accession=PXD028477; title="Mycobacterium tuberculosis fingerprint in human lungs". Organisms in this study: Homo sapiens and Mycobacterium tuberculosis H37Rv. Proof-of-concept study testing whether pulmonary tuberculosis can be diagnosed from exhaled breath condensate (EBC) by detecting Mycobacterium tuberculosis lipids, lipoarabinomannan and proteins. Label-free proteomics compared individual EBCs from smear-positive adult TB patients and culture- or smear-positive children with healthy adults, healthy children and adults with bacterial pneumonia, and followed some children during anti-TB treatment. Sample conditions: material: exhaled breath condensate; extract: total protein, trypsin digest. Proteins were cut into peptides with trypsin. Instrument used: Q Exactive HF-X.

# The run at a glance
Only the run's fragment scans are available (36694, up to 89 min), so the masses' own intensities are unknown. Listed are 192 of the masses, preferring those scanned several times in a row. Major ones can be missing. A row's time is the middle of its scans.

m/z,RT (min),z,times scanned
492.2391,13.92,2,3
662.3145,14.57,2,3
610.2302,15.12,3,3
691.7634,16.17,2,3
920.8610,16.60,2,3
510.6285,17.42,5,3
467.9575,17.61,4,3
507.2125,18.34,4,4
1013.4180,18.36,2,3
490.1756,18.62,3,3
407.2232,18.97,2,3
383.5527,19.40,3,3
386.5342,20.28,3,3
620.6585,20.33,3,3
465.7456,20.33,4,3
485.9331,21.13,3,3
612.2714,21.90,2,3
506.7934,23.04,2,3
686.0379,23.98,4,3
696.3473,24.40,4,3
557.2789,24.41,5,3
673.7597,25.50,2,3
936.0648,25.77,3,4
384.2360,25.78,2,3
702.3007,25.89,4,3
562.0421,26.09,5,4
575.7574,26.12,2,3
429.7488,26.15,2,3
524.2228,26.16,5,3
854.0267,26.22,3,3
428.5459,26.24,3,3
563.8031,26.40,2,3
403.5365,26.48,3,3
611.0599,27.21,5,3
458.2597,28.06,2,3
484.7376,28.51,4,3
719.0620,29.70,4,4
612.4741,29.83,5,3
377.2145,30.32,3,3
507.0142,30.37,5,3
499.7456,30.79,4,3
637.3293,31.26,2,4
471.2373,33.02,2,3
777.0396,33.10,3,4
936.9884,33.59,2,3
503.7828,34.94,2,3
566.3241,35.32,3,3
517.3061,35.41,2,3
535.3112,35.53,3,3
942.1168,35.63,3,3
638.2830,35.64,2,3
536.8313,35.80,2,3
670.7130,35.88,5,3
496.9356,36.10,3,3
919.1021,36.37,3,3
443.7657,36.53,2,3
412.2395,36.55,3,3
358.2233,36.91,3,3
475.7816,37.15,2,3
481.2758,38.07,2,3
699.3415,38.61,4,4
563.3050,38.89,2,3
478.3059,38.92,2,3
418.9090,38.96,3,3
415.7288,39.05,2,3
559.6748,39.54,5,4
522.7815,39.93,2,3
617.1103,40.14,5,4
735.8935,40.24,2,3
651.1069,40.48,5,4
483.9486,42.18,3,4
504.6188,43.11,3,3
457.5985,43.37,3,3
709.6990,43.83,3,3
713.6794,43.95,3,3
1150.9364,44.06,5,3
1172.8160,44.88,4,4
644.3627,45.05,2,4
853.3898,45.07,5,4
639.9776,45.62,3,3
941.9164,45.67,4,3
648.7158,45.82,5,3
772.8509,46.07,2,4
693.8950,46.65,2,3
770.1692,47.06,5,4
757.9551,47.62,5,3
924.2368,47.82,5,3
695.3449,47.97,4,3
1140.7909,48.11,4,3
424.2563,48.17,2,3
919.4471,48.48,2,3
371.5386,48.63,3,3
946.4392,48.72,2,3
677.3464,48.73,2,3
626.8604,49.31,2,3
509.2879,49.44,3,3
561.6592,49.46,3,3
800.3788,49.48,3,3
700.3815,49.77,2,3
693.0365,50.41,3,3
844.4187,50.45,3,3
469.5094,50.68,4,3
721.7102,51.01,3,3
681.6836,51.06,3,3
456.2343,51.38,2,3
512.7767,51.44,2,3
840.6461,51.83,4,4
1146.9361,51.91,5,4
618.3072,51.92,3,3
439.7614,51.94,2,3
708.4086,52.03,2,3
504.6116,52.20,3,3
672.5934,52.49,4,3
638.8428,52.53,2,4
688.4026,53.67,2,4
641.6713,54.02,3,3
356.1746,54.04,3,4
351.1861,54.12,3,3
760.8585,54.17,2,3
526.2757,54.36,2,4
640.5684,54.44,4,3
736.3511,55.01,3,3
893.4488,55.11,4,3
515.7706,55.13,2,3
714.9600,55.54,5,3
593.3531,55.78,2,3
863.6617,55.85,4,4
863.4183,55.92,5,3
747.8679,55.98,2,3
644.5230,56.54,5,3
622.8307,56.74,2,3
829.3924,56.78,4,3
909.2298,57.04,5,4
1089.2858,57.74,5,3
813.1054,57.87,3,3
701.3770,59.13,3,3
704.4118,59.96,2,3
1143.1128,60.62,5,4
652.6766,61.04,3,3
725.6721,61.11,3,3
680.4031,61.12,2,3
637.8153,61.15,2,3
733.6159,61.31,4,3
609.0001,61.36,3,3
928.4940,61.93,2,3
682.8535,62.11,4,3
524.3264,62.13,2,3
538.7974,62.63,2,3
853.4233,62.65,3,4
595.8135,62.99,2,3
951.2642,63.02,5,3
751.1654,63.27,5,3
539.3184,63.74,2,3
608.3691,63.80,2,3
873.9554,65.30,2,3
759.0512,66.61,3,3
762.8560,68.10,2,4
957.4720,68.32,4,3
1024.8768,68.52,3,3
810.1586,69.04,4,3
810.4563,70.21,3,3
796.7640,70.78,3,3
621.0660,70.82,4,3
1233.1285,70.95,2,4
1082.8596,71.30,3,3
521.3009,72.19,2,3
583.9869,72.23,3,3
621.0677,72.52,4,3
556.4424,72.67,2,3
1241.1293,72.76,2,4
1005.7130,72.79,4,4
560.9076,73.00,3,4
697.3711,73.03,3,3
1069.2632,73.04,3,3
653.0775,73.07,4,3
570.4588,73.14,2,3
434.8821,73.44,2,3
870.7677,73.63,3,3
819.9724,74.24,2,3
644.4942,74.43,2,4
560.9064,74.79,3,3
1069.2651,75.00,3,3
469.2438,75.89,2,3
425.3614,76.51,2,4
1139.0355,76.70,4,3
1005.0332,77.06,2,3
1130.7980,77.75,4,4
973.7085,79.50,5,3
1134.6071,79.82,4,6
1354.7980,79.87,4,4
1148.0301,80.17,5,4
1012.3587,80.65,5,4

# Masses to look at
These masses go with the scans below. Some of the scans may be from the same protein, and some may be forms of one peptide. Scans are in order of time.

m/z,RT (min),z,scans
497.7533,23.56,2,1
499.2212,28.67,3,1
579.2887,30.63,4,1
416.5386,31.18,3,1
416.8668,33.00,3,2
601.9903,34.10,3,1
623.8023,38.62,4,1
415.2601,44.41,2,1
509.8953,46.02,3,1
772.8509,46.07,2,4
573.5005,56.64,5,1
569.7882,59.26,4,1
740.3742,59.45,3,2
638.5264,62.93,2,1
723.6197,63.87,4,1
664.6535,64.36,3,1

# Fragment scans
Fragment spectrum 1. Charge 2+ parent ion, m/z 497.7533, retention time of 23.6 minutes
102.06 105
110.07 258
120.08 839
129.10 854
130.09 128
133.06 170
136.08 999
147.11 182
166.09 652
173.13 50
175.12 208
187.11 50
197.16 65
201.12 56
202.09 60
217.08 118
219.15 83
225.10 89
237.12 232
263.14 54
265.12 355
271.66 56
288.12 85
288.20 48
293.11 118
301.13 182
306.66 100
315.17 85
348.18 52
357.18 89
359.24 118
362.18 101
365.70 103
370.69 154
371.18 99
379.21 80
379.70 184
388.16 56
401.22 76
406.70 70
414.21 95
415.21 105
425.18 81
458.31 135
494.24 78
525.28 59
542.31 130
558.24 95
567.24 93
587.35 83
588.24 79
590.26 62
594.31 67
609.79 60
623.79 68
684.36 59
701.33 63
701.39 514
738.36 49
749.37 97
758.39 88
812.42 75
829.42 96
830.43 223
Assignment: KLYHSEAF
Est. probability: 95%
Protein: Alpha-1-antitrypsin (SERPINA1, P01009)
Marked peaks: 102.06 imm. E, 110.07 imm. H, 120.08 imm. F, 136.08 imm. Y, 166.09 y(1), 217.08 int(SE), 225.10 int(HS), 237.12 y(2), 263.14 b(4)-NH3 2+, 271.66 b(4) 2+, 288.12 int(SEA), 301.13 int(YH), 306.66 b(5)-NH3 2+, 315.17 b(5) 2+, 370.69 b(6)-H2O 2+, 371.18 b(6)-NH3 2+, 379.70 b(6) 2+, 388.16 int(YHS), 406.70 b(7)-NH3 2+, 414.21 int(LYH), 415.21 b(7) 2+, 425.18 int(HSEA), 525.28 b(4)-NH3, 542.31 b(4), 590.26 y(5), 758.39 b(6), 829.42 b(7)

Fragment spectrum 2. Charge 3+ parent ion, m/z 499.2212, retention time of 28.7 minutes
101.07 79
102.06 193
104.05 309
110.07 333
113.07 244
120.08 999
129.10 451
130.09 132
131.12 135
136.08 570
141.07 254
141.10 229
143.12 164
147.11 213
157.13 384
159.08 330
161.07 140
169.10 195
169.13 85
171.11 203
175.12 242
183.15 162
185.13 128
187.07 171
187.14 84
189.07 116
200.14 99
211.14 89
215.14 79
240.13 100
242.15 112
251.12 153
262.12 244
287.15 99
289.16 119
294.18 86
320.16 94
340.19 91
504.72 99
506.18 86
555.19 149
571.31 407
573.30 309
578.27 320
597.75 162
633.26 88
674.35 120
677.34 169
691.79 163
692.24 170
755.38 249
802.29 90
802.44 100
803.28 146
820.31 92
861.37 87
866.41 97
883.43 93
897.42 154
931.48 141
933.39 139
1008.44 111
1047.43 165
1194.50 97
Assignment: LGMFNIQHC[Glutathione]K
Est. probability: 90%
Protein: Alpha-1-antitrypsin (SERPINA1, P01009)
Marked peaks: 101.07 imm. Q, 104.05 imm. M, 110.07 imm. H, 120.08 imm. F, 129.10 y(1)-H2O, 130.09 y(1)-NH3, 143.12 a(2), 147.11 y(1), 171.11 b(2), 555.19 y(2), 597.75 y(7) 2+, 691.79 y(9) 2+, 692.24 y(3), 802.29 y(4)-H2O, 803.28 y(4)-NH3, 820.31 y(4), 933.39 y(5), 1047.43 y(6), 1194.50 y(7)

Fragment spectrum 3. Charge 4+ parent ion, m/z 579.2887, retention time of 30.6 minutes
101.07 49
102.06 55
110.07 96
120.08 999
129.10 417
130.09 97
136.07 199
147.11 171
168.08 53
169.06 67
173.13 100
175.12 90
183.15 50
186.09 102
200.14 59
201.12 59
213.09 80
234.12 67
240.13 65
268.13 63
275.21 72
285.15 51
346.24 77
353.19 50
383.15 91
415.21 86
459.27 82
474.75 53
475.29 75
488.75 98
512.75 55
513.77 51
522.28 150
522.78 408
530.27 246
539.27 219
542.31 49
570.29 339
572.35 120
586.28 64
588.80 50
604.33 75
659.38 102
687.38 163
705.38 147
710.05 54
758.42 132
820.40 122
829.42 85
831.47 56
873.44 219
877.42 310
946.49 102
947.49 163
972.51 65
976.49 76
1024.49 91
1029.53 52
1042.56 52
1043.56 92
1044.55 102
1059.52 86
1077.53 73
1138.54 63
Compared with scan 1, this peptide measures about 1319.63 Da heavier. Recurring here: scan 1's b(4), b(7) and b(7) 2+.
Assignment: KLYHSEAFTVNFGDTEEAKK
Est. probability: 99%
Protein: Alpha-1-antitrypsin (SERPINA1, P01009)
Marked peaks: 102.06 imm. E, 110.07 imm. H, 120.08 imm. F, 129.10 y(1)-H2O, 130.09 y(1)-NH3, 136.07 imm. Y, 147.11 y(1), 173.13 int(TV-CO), 200.14 int(AK), 201.12 int(TV), 275.21 y(2), 346.24 y(3), 353.19 y(6) 2+, 415.21 b(7) 2+, 475.29 y(4), 488.75 b(8) 2+, 512.75 y(9) 2+, 530.27 b(9)-H2O 2+, 539.27 b(9) 2+, 542.31 b(4), 588.80 b(10) 2+, 604.33 y(5), 705.38 y(6), 820.40 y(7), 829.42 b(7), 877.42 y(8), 976.49 b(8), 1024.49 y(9), 1059.52 b(9)-H2O, 1077.53 b(9), 1138.54 y(10)

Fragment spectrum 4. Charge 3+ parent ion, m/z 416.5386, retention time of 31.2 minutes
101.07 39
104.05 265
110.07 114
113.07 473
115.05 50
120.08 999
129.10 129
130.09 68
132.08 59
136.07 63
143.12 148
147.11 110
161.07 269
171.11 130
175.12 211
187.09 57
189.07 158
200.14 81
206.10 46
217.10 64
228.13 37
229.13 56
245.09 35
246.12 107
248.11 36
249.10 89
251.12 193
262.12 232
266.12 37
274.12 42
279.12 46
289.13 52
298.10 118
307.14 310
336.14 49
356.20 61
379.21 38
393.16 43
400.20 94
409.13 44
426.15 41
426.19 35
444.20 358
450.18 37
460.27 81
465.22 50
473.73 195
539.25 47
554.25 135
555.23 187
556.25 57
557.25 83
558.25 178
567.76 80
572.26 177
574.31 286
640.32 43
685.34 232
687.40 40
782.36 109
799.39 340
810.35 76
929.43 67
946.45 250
Relative to scan 2, this peptide measures about 248.05 Da lighter. Shared peaks include scan 2's b(2) and y(1). Shifted by that mass: that scan's y(2) to 307.14, y(3) to 444.20, y(4) to 572.26, y(5) to 685.34, y(6) to 799.39.
Assignment: LGMFNIQHC[Carbamidomethyl]K
Est. probability: 99%
Protein: Alpha-1-antitrypsin (SERPINA1, P01009)
Marked peaks: 101.07 imm. Q, 104.05 imm. M, 110.07 imm. H, 120.08 imm. F, 129.10 y(1)-H2O, 130.09 y(1)-NH3, 143.12 a(2), 147.11 y(1), 161.07 int(GM-CO), 171.11 b(2), 189.07 int(GM), 200.14 int(NI-CO), 228.13 int(NI), 251.12 int(MF-CO), 262.12 int(FN), 266.12 int(QH), 279.12 int(MF), 289.13 y(2)-H2O, 298.10 int(HC[Carbamidomethyl]), 307.14 y(2), 336.14 int(GMF), 379.21 int(IQH), 393.16 int(MFN), 400.20 y(6) 2+, 426.15 int(QHC[Carbamidomethyl]), 426.19 y(3)-H2O, 444.20 y(3), 450.18 int(GMFN), 465.22 y(7)-NH3 2+, 473.73 y(7) 2+, 539.25 y(8) 2+, 554.25 y(4)-H2O, 555.23 y(4)-NH3, 567.76 y(9) 2+, 572.26 y(4), 685.34 y(5), 782.36 y(6)-NH3, 799.39 y(6), 929.43 y(7)-NH3, 946.45 y(7)

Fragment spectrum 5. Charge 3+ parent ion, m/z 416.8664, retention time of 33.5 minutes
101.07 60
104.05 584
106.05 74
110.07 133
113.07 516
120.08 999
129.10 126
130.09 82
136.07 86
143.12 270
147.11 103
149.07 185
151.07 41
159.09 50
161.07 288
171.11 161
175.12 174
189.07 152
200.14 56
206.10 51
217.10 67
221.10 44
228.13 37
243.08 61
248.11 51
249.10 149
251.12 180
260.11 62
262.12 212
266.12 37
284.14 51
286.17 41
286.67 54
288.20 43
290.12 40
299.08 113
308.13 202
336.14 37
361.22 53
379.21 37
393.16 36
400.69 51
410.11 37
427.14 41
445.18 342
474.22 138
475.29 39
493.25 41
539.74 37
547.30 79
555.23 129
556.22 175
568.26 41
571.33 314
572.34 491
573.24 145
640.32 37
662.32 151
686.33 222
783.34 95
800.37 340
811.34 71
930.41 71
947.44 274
Assignment: no peptide assigned

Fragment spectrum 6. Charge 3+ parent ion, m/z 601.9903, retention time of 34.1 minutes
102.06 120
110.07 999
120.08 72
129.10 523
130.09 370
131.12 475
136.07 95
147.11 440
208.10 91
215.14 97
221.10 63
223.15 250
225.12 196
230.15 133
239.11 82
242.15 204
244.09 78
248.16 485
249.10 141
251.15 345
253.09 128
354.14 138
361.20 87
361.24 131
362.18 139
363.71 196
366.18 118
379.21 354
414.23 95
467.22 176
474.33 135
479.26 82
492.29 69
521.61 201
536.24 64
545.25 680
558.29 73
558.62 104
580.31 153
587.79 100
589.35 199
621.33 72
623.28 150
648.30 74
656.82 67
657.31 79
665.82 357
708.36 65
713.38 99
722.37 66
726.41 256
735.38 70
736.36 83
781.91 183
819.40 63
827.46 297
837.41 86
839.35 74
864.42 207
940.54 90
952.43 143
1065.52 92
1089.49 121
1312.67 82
Assignment: LQHLENELTHDIITK
Est. probability: 99%
Protein: Alpha-1-antitrypsin (SERPINA1, P01009)
Marked peaks: 102.06 imm. E, 110.07 imm. H, 129.10 y(1)-H2O, 130.09 y(1)-NH3, 147.11 y(1), 215.14 int(LT), 221.10 int(TH-H2O), 223.15 int(HL-CO), 225.12 b(2)-NH3, 230.15 y(2)-H2O, 239.11 int(TH), 242.15 b(2), 244.09 int(EN), 248.16 y(2), 251.15 int(HL), 253.09 int(HD), 354.14 int(THD), 361.20 b(3)-H2O, 361.24 y(3), 362.18 b(3)-NH3, 363.71 y(6) 2+, 366.18 int(HDI), 379.21 b(3), 414.23 y(7) 2+, 467.22 int(LTHD), 474.33 y(4), 479.26 int(HDII), 492.29 b(4), 521.61 y(13) 3+, 589.35 y(5), 621.33 b(5), 656.82 b(11)-H2O 2+, 657.31 b(11)-NH3 2+, 665.82 b(11) 2+, 713.38 y(12) 2+, 722.37 b(12) 2+, 726.41 y(6), 735.38 b(6), 781.91 y(13) 2+, 827.46 y(7), 864.42 b(7), 940.54 y(8), 1312.67 y(11)

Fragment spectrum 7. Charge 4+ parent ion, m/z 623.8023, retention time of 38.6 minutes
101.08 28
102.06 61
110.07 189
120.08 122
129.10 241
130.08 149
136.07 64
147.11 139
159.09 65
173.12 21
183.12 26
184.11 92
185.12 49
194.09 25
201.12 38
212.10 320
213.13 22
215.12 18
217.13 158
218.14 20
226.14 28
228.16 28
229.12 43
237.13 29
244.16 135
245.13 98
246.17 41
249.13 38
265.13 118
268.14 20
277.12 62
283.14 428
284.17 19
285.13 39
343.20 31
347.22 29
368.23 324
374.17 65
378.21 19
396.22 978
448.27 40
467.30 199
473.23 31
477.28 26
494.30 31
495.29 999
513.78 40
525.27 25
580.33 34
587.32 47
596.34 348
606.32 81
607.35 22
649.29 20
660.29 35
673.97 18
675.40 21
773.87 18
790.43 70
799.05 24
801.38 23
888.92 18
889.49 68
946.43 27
Assignment: PFEVKDTEEEDFHVDQVTTVK
Est. probability: 99%
Protein: Alpha-1-antitrypsin (SERPINA1, P01009)
Marked peaks: 102.06 imm. E, 110.07 imm. H, 120.08 imm. F, 147.11 y(1), 245.13 b(2), 374.17 b(3), 448.27 y(4), 473.23 b(4), 513.78 y(9) 2+, 587.32 y(10) 2+, 649.29 b(16) 3+, 660.29 b(11) 2+, 675.40 y(6), 773.87 y(13) 2+, 790.43 y(7), 799.05 y(20) 3+, 888.92 y(15) 2+, 889.49 y(8), 946.43 y(16) 2+

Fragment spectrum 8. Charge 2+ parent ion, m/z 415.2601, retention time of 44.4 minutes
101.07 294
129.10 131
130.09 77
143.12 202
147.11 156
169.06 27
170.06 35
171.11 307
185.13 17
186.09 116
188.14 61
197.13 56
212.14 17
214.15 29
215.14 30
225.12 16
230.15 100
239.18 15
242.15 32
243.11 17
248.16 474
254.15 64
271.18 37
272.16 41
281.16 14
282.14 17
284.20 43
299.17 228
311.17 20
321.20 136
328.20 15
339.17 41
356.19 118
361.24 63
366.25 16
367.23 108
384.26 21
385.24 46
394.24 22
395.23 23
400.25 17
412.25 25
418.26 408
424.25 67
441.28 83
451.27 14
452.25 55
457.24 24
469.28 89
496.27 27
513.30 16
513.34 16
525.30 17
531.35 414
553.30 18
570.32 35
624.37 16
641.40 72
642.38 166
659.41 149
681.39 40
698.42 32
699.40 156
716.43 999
Assignment: LGQLGITK
Est. probability: 99%
Protein: Alpha-1-antitrypsin (SERPINA1, P01009)
Marked peaks: 101.07 imm. Q, 129.10 y(1)-H2O, 130.09 y(1)-NH3, 143.12 a(2), 147.11 y(1), 171.11 b(2), 186.09 int(GQ), 197.13 int(IT-H2O), 214.15 int(QL-CO), 215.14 int(IT), 230.15 y(2)-H2O, 242.15 int(QL), 248.16 y(2), 254.15 int(GIT-H2O), 271.18 a(3), 272.16 int(GIT), 281.16 b(3)-H2O, 282.14 b(3)-NH3, 284.20 int(LGI), 299.17 b(3), 321.20 y(6)-H2O 2+, 356.19 int(GQLG), 361.24 y(3), 384.26 a(4), 385.24 int(LGIT), 394.24 b(4)-H2O, 395.23 b(4)-NH3, 400.25 y(4)-H2O, 412.25 b(4), 418.26 y(4), 441.28 a(5), 451.27 b(5)-H2O, 452.25 b(5)-NH3, 469.28 b(5), 513.34 y(5)-H2O, 531.35 y(5), 641.40 y(6)-H2O, 642.38 y(6)-NH3, 659.41 y(6), 698.42 y(7)-H2O, 699.40 y(7)-NH3, 716.43 y(7)

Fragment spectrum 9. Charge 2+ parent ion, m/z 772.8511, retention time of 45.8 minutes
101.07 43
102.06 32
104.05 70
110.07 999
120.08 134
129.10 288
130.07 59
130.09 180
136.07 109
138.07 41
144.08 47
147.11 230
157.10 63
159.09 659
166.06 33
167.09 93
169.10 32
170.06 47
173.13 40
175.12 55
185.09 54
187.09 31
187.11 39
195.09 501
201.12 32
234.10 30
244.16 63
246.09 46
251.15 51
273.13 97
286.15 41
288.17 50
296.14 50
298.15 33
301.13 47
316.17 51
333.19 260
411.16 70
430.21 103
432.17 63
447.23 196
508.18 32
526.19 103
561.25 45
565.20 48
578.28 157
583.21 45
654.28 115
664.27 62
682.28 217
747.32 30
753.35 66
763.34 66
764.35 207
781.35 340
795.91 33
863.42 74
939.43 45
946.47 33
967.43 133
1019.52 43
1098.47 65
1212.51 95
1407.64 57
Assignment: HGTDDGVVWMNWK
Est. probability: 99%
Protein: Fibrinogen beta chain (FGB, P02675)
Marked peaks: 104.05 imm. M, 110.07 imm. H, 129.10 y(1)-H2O, 130.09 y(1)-NH3, 147.11 y(1), 157.10 int(GV), 159.09 imm. W, 167.09 a(2), 195.09 b(2), 246.09 int(MN), 273.13 int(NW-CO), 286.15 int(VW), 296.14 b(3), 301.13 int(NW), 316.17 y(2)-NH3, 333.19 y(2), 411.16 b(4), 430.21 y(3)-NH3, 432.17 int(WMN), 447.23 y(3), 508.18 b(5)-H2O, 526.19 b(5), 561.25 y(4)-NH3, 565.20 b(6)-H2O, 578.28 y(4), 583.21 b(6), 654.28 a(7), 664.27 b(7)-H2O, 682.28 b(7), 747.32 y(5)-NH3, 753.35 a(8), 763.34 b(8)-H2O, 764.35 y(5), 781.35 b(8), 863.42 y(6), 939.43 a(9), 967.43 b(9), 1019.52 y(8), 1098.47 b(10), 1212.51 b(11), 1407.64 y(12)

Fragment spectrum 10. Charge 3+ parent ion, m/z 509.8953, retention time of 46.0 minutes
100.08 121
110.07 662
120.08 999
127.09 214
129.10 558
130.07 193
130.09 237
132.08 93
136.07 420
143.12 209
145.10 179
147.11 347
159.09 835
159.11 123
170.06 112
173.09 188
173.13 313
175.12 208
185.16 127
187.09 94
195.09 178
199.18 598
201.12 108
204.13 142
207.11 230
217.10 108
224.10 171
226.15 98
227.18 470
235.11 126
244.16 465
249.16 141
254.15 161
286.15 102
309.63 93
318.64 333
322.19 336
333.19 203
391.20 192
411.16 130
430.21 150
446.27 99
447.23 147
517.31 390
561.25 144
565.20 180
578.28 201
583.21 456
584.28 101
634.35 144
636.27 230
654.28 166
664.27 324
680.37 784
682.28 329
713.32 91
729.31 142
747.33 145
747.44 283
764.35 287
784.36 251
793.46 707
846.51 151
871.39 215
Assignment: unidentified

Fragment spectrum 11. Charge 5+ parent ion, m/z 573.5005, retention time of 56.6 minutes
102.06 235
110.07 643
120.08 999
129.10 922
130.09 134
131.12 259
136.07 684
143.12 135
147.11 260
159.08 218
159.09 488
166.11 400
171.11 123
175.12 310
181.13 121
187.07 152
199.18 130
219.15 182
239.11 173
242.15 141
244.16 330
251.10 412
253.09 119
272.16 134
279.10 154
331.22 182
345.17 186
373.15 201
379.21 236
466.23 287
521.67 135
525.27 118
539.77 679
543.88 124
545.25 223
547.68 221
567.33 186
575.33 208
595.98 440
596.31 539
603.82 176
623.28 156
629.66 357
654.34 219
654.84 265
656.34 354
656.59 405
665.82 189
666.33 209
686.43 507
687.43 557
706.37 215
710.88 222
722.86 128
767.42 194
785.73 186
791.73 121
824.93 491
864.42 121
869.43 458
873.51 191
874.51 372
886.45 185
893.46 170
Compared with scan 6, this peptide measures about 1059.52 Da heavier. Shared peaks include scan 6's b(2), b(3), b(7) and b(11) 2+.
Assignment: LQHLENELTHDIITKFLENEDRR
Est. probability: 99%
Protein: Alpha-1-antitrypsin (SERPINA1, P01009)
Marked peaks: 102.06 imm. E, 110.07 imm. H, 120.08 imm. F, 166.11 y(2) 2+, 175.12 y(1), 242.15 b(2), 331.22 y(2), 345.17 y(5) 2+, 379.21 b(3), 466.23 y(7) 2+, 525.27 y(21) 5+, 539.77 y(8) 2+, 603.82 y(9) 2+, 629.66 y(15) 3+, 654.34 y(10) 2+, 654.84 y(10) 2+ isotope, 665.82 b(11) 2+, 666.33 b(11) 2+ isotope, 710.88 y(11) 2+, 767.42 y(12) 2+, 824.93 y(13) 2+, 864.42 b(7)

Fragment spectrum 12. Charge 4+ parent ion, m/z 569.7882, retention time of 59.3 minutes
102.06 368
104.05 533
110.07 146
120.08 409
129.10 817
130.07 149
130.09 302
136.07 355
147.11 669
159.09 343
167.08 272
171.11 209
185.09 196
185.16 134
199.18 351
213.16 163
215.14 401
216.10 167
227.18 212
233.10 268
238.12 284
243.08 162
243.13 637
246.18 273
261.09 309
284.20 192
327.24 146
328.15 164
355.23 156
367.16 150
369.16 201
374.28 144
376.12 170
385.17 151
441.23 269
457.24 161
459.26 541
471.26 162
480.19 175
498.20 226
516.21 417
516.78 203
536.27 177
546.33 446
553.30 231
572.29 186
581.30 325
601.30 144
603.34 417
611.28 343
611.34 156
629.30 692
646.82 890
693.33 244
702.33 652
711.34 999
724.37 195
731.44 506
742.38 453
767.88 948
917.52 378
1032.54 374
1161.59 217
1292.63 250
Assignment: MGPTELLIEMEDWK[Carbamidomethyl]GDKVK
Est. probability: 55%
Other candidates: MGPTELLIEMEDWKGDK[Carbamidomethyl]VK (10%); MGPTELLIEMEDWKGD[Carbamidomethyl]KVK (5%)
The fragments leave the site open.
Protein: Fibrinogen beta chain (FGB, P02675), if the peptide is right
Marked peaks for the leading candidate: 102.06 imm. E, 104.05 imm. M, 129.10 y(1)-H2O, 130.09 y(1)-NH3, 147.11 y(1), 159.09 imm. W, 199.18 int(LL-CO), 215.14 int(EL-CO), 227.18 int(LL), 233.10 int(EM-CO), 243.08 int(EM-H2O), 243.13 int(EL), 246.18 y(2), 261.09 int(EM), 328.15 int(PTE), 369.16 b(4)-H2O, 374.28 y(3), 376.12 int(MED), 385.17 int(GPTE), 441.23 int(PTEL), 459.26 y(7) 2+, 498.20 b(5)-H2O, 516.21 b(5), 516.78 y(8) 2+, 546.33 y(5), 572.29 y(9)-H2O 2+, 581.30 y(9) 2+, 601.30 a(6), 611.28 b(6)-H2O, 629.30 b(6), 646.82 y(10) 2+, 702.33 y(11)-H2O 2+, 711.34 y(11) 2+, 724.37 b(7)-H2O, 731.44 y(6), 742.38 b(7), 767.88 y(12) 2+, 917.52 y(7), 1032.54 y(8), 1161.59 y(9), 1292.63 y(10)

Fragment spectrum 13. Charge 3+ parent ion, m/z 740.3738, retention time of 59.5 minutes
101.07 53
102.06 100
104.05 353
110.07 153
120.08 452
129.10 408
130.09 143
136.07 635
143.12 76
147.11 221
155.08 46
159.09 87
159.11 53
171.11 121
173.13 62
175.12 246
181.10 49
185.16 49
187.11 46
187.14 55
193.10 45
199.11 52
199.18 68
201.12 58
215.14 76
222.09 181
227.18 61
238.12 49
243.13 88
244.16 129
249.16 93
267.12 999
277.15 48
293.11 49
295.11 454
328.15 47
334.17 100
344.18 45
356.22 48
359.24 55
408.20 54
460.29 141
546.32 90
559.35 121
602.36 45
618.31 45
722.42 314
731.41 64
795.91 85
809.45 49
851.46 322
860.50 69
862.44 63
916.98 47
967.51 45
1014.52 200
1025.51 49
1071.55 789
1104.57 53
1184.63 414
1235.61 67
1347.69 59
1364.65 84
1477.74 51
Assignment: MGPTELLIEMEDWKGDKVK
Est. probability: 99%
Protein: Fibrinogen beta chain (FGB, P02675)
Marked peaks: 102.06 imm. E, 104.05 imm. M, 129.10 y(1)-H2O, 130.09 y(1)-NH3, 147.11 y(1), 159.09 imm. W, 546.32 y(5), 618.31 y(10) 2+, 795.91 y(13) 2+, 860.50 y(7), 916.98 y(15) 2+, 967.51 y(16) 2+, 1104.57 y(9), 1235.61 y(10), 1364.65 y(11), 1477.74 y(12)
Likely also present: MYLGYEYVTAIR [z=2] - 175.12 y(1), 295.11 b(2), 359.24 y(3), 408.20 b(3), 460.29 y(4), 559.35 y(5), 722.42 y(6), 851.46 y(7), 1014.52 y(8), 1071.55 y(9), 1184.63 y(10), 1347.69 y(11)

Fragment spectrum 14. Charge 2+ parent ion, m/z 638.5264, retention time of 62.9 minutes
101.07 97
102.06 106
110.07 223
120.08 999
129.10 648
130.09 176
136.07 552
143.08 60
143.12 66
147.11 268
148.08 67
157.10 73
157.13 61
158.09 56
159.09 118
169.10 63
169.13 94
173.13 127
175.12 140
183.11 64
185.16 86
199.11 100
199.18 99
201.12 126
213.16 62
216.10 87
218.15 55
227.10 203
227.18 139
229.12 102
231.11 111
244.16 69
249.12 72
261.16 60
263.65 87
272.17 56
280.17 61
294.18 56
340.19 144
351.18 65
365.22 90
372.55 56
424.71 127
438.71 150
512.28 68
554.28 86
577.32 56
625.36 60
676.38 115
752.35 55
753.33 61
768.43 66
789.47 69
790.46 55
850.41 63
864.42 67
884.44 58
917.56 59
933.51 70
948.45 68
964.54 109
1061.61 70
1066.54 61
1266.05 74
Assignment: no peptide assigned

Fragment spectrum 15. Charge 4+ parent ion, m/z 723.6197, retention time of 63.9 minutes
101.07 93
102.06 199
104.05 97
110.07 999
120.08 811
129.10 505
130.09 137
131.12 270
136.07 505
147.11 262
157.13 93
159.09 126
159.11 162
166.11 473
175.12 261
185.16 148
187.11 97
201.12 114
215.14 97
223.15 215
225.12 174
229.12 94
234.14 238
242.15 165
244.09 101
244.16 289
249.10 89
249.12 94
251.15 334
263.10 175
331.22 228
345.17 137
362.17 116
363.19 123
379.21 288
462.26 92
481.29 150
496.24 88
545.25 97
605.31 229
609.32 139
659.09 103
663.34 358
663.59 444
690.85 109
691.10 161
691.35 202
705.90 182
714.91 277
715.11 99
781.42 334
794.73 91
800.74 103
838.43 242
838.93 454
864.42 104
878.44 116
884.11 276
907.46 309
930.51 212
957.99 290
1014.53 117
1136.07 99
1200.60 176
Relative to scan 11, this peptide measures about 27.98 Da heavier. Recurring here: scan 11's b(2), b(3), b(7), y(1), y(2), y(2) 2+ and y(5) 2+. Shifted by that mass, divided by the ion's charge: scan 11's y(12) 2+ to 781.42, y(13) 2+ to 838.93.
Assignment: LQHLENELTHDIITK[Formyl]FLENEDRR
Est. probability: 70%
Other candidates: LQHLENELTHDIIT[Formyl]KFLENEDRR (15%)
The fragments leave the site open.
Protein: Alpha-1-antitrypsin (SERPINA1, P01009)
Marked peaks for the leading candidate: 101.07 imm. Q, 102.06 imm. E, 110.07 imm. H, 120.08 imm. F, 166.11 y(2) 2+, 175.12 y(1), 201.12 int(DI-CO), 215.14 int(LT), 223.15 int(HL-CO), 225.12 b(2)-NH3, 229.12 int(DI), 242.15 b(2), 244.09 int(EN), 251.15 int(HL), 331.22 y(2), 345.17 y(5) 2+, 379.21 b(3), 605.31 b(15) 3+, 663.34 y(21) 4+, 663.59 y(21) 4+ isotope, 781.42 y(12) 2+, 800.74 y(19) 3+, 838.43 y(20) 3+, 838.93 y(13) 2+, 864.42 b(7), 884.11 y(21) 3+, 907.46 b(15) 2+, 957.99 y(15) 2+, 1014.53 y(16) 2+, 1136.07 y(18) 2+, 1200.60 y(19) 2+

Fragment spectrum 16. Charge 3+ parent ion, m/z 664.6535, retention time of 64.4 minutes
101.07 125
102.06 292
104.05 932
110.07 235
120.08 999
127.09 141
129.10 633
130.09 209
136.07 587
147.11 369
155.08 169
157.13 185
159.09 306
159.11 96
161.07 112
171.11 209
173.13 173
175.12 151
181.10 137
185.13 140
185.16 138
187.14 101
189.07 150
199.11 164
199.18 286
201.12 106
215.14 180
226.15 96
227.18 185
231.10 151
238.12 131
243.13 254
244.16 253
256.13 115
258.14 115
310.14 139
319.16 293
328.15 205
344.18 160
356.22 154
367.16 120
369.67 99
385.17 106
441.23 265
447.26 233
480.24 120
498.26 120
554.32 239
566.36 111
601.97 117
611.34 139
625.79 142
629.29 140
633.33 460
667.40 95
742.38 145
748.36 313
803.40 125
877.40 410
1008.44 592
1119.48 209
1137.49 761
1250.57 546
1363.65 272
Against scan 13, the neutral mass is about 227.16 Da lighter. Shared peaks include that scan's y(1). Moved by the same mass: that scan's y(5) to 319.16 (y(3) here), y(7) to 633.33 (y(5) here), y(9) to 877.40 (y(7) here), y(10) to 1008.44 (y(8) here), y(11) to 1137.49 (y(9) here).
Assignment: MGPTELLIEMEDWKGDK
Est. probability: 99%
Protein: Fibrinogen beta chain (FGB, P02675)
Marked peaks: 102.06 imm. E, 104.05 imm. M, 127.09 int(GP-CO), 129.10 y(1)-H2O, 130.09 y(1)-NH3, 147.11 y(1), 155.08 int(GP), 159.09 imm. W, 161.07 a(2), 171.11 int(PT-CO), 181.10 int(PT-H2O), 189.07 b(2), 199.11 int(PT), 199.18 int(LL-CO), 215.14 int(EL-CO), 227.18 int(LL), 231.10 int(TE), 238.12 int(GPT-H2O), 243.13 int(EL), 256.13 int(GPT), 310.14 int(PTE-H2O), 319.16 y(3), 328.15 int(PTE), 344.18 int(TEL), 356.22 int(ELL), 385.17 int(GPTE), 441.23 int(PTEL), 447.26 y(4), 554.32 int(PTELL), 601.97 y(15) 3+, 625.79 y(10) 2+, 629.29 b(6), 633.33 y(5), 667.40 int(PTELLI), 742.38 b(7), 748.36 y(6), 803.40 y(13) 2+, 877.40 y(7), 1008.44 y(8), 1119.48 y(9)-H2O, 1137.49 y(9), 1250.57 y(10), 1363.65 y(11)

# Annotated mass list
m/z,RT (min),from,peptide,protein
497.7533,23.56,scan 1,KLYHSEAF,SERPINA1
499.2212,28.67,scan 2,LGMFNIQHC[Glutathione]K,SERPINA1
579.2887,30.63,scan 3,KLYHSEAFTVNFGDTEEAKK,SERPINA1
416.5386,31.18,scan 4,LGMFNIQHC[Carbamidomethyl]K,SERPINA1
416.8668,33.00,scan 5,unknown,-
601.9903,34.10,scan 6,LQHLENELTHDIITK,SERPINA1
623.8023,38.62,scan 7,PFEVKDTEEEDFHVDQVTTVK,SERPINA1
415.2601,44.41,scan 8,LGQLGITK,SERPINA1
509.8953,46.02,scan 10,unknown,-
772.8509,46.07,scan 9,HGTDDGVVWMNWK,FGB
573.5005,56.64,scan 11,LQHLENELTHDIITKFLENEDRR,SERPINA1
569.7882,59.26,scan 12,MGPTELLIEMEDWK[Carbamidomethyl]GDKVK (uncertain),"FGB, if the peptide is right"
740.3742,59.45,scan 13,MGPTELLIEMEDWKGDKVK,FGB
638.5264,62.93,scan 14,unknown,-
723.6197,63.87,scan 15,LQHLENELTHDIITK[Formyl]FLENEDRR (site uncertain),SERPINA1
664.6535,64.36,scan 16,MGPTELLIEMEDWKGDK,FGB

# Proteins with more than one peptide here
- Scans 1, 2, 3, 4, 6, 7, 8, 11 and 15: 7 peptides of Alpha-1-antitrypsin (SERPINA1, P01009). These scans cover residues 160-179, 221-241, 248-257, 284-306 and 327-334 of its 418 residues.
- Scans 9, 13 and 16: 3 peptides of Fibrinogen beta chain (FGB, P02675). These scans cover residues 335-353 and 459-471 of its 491 residues. Scan 12 may belong here too.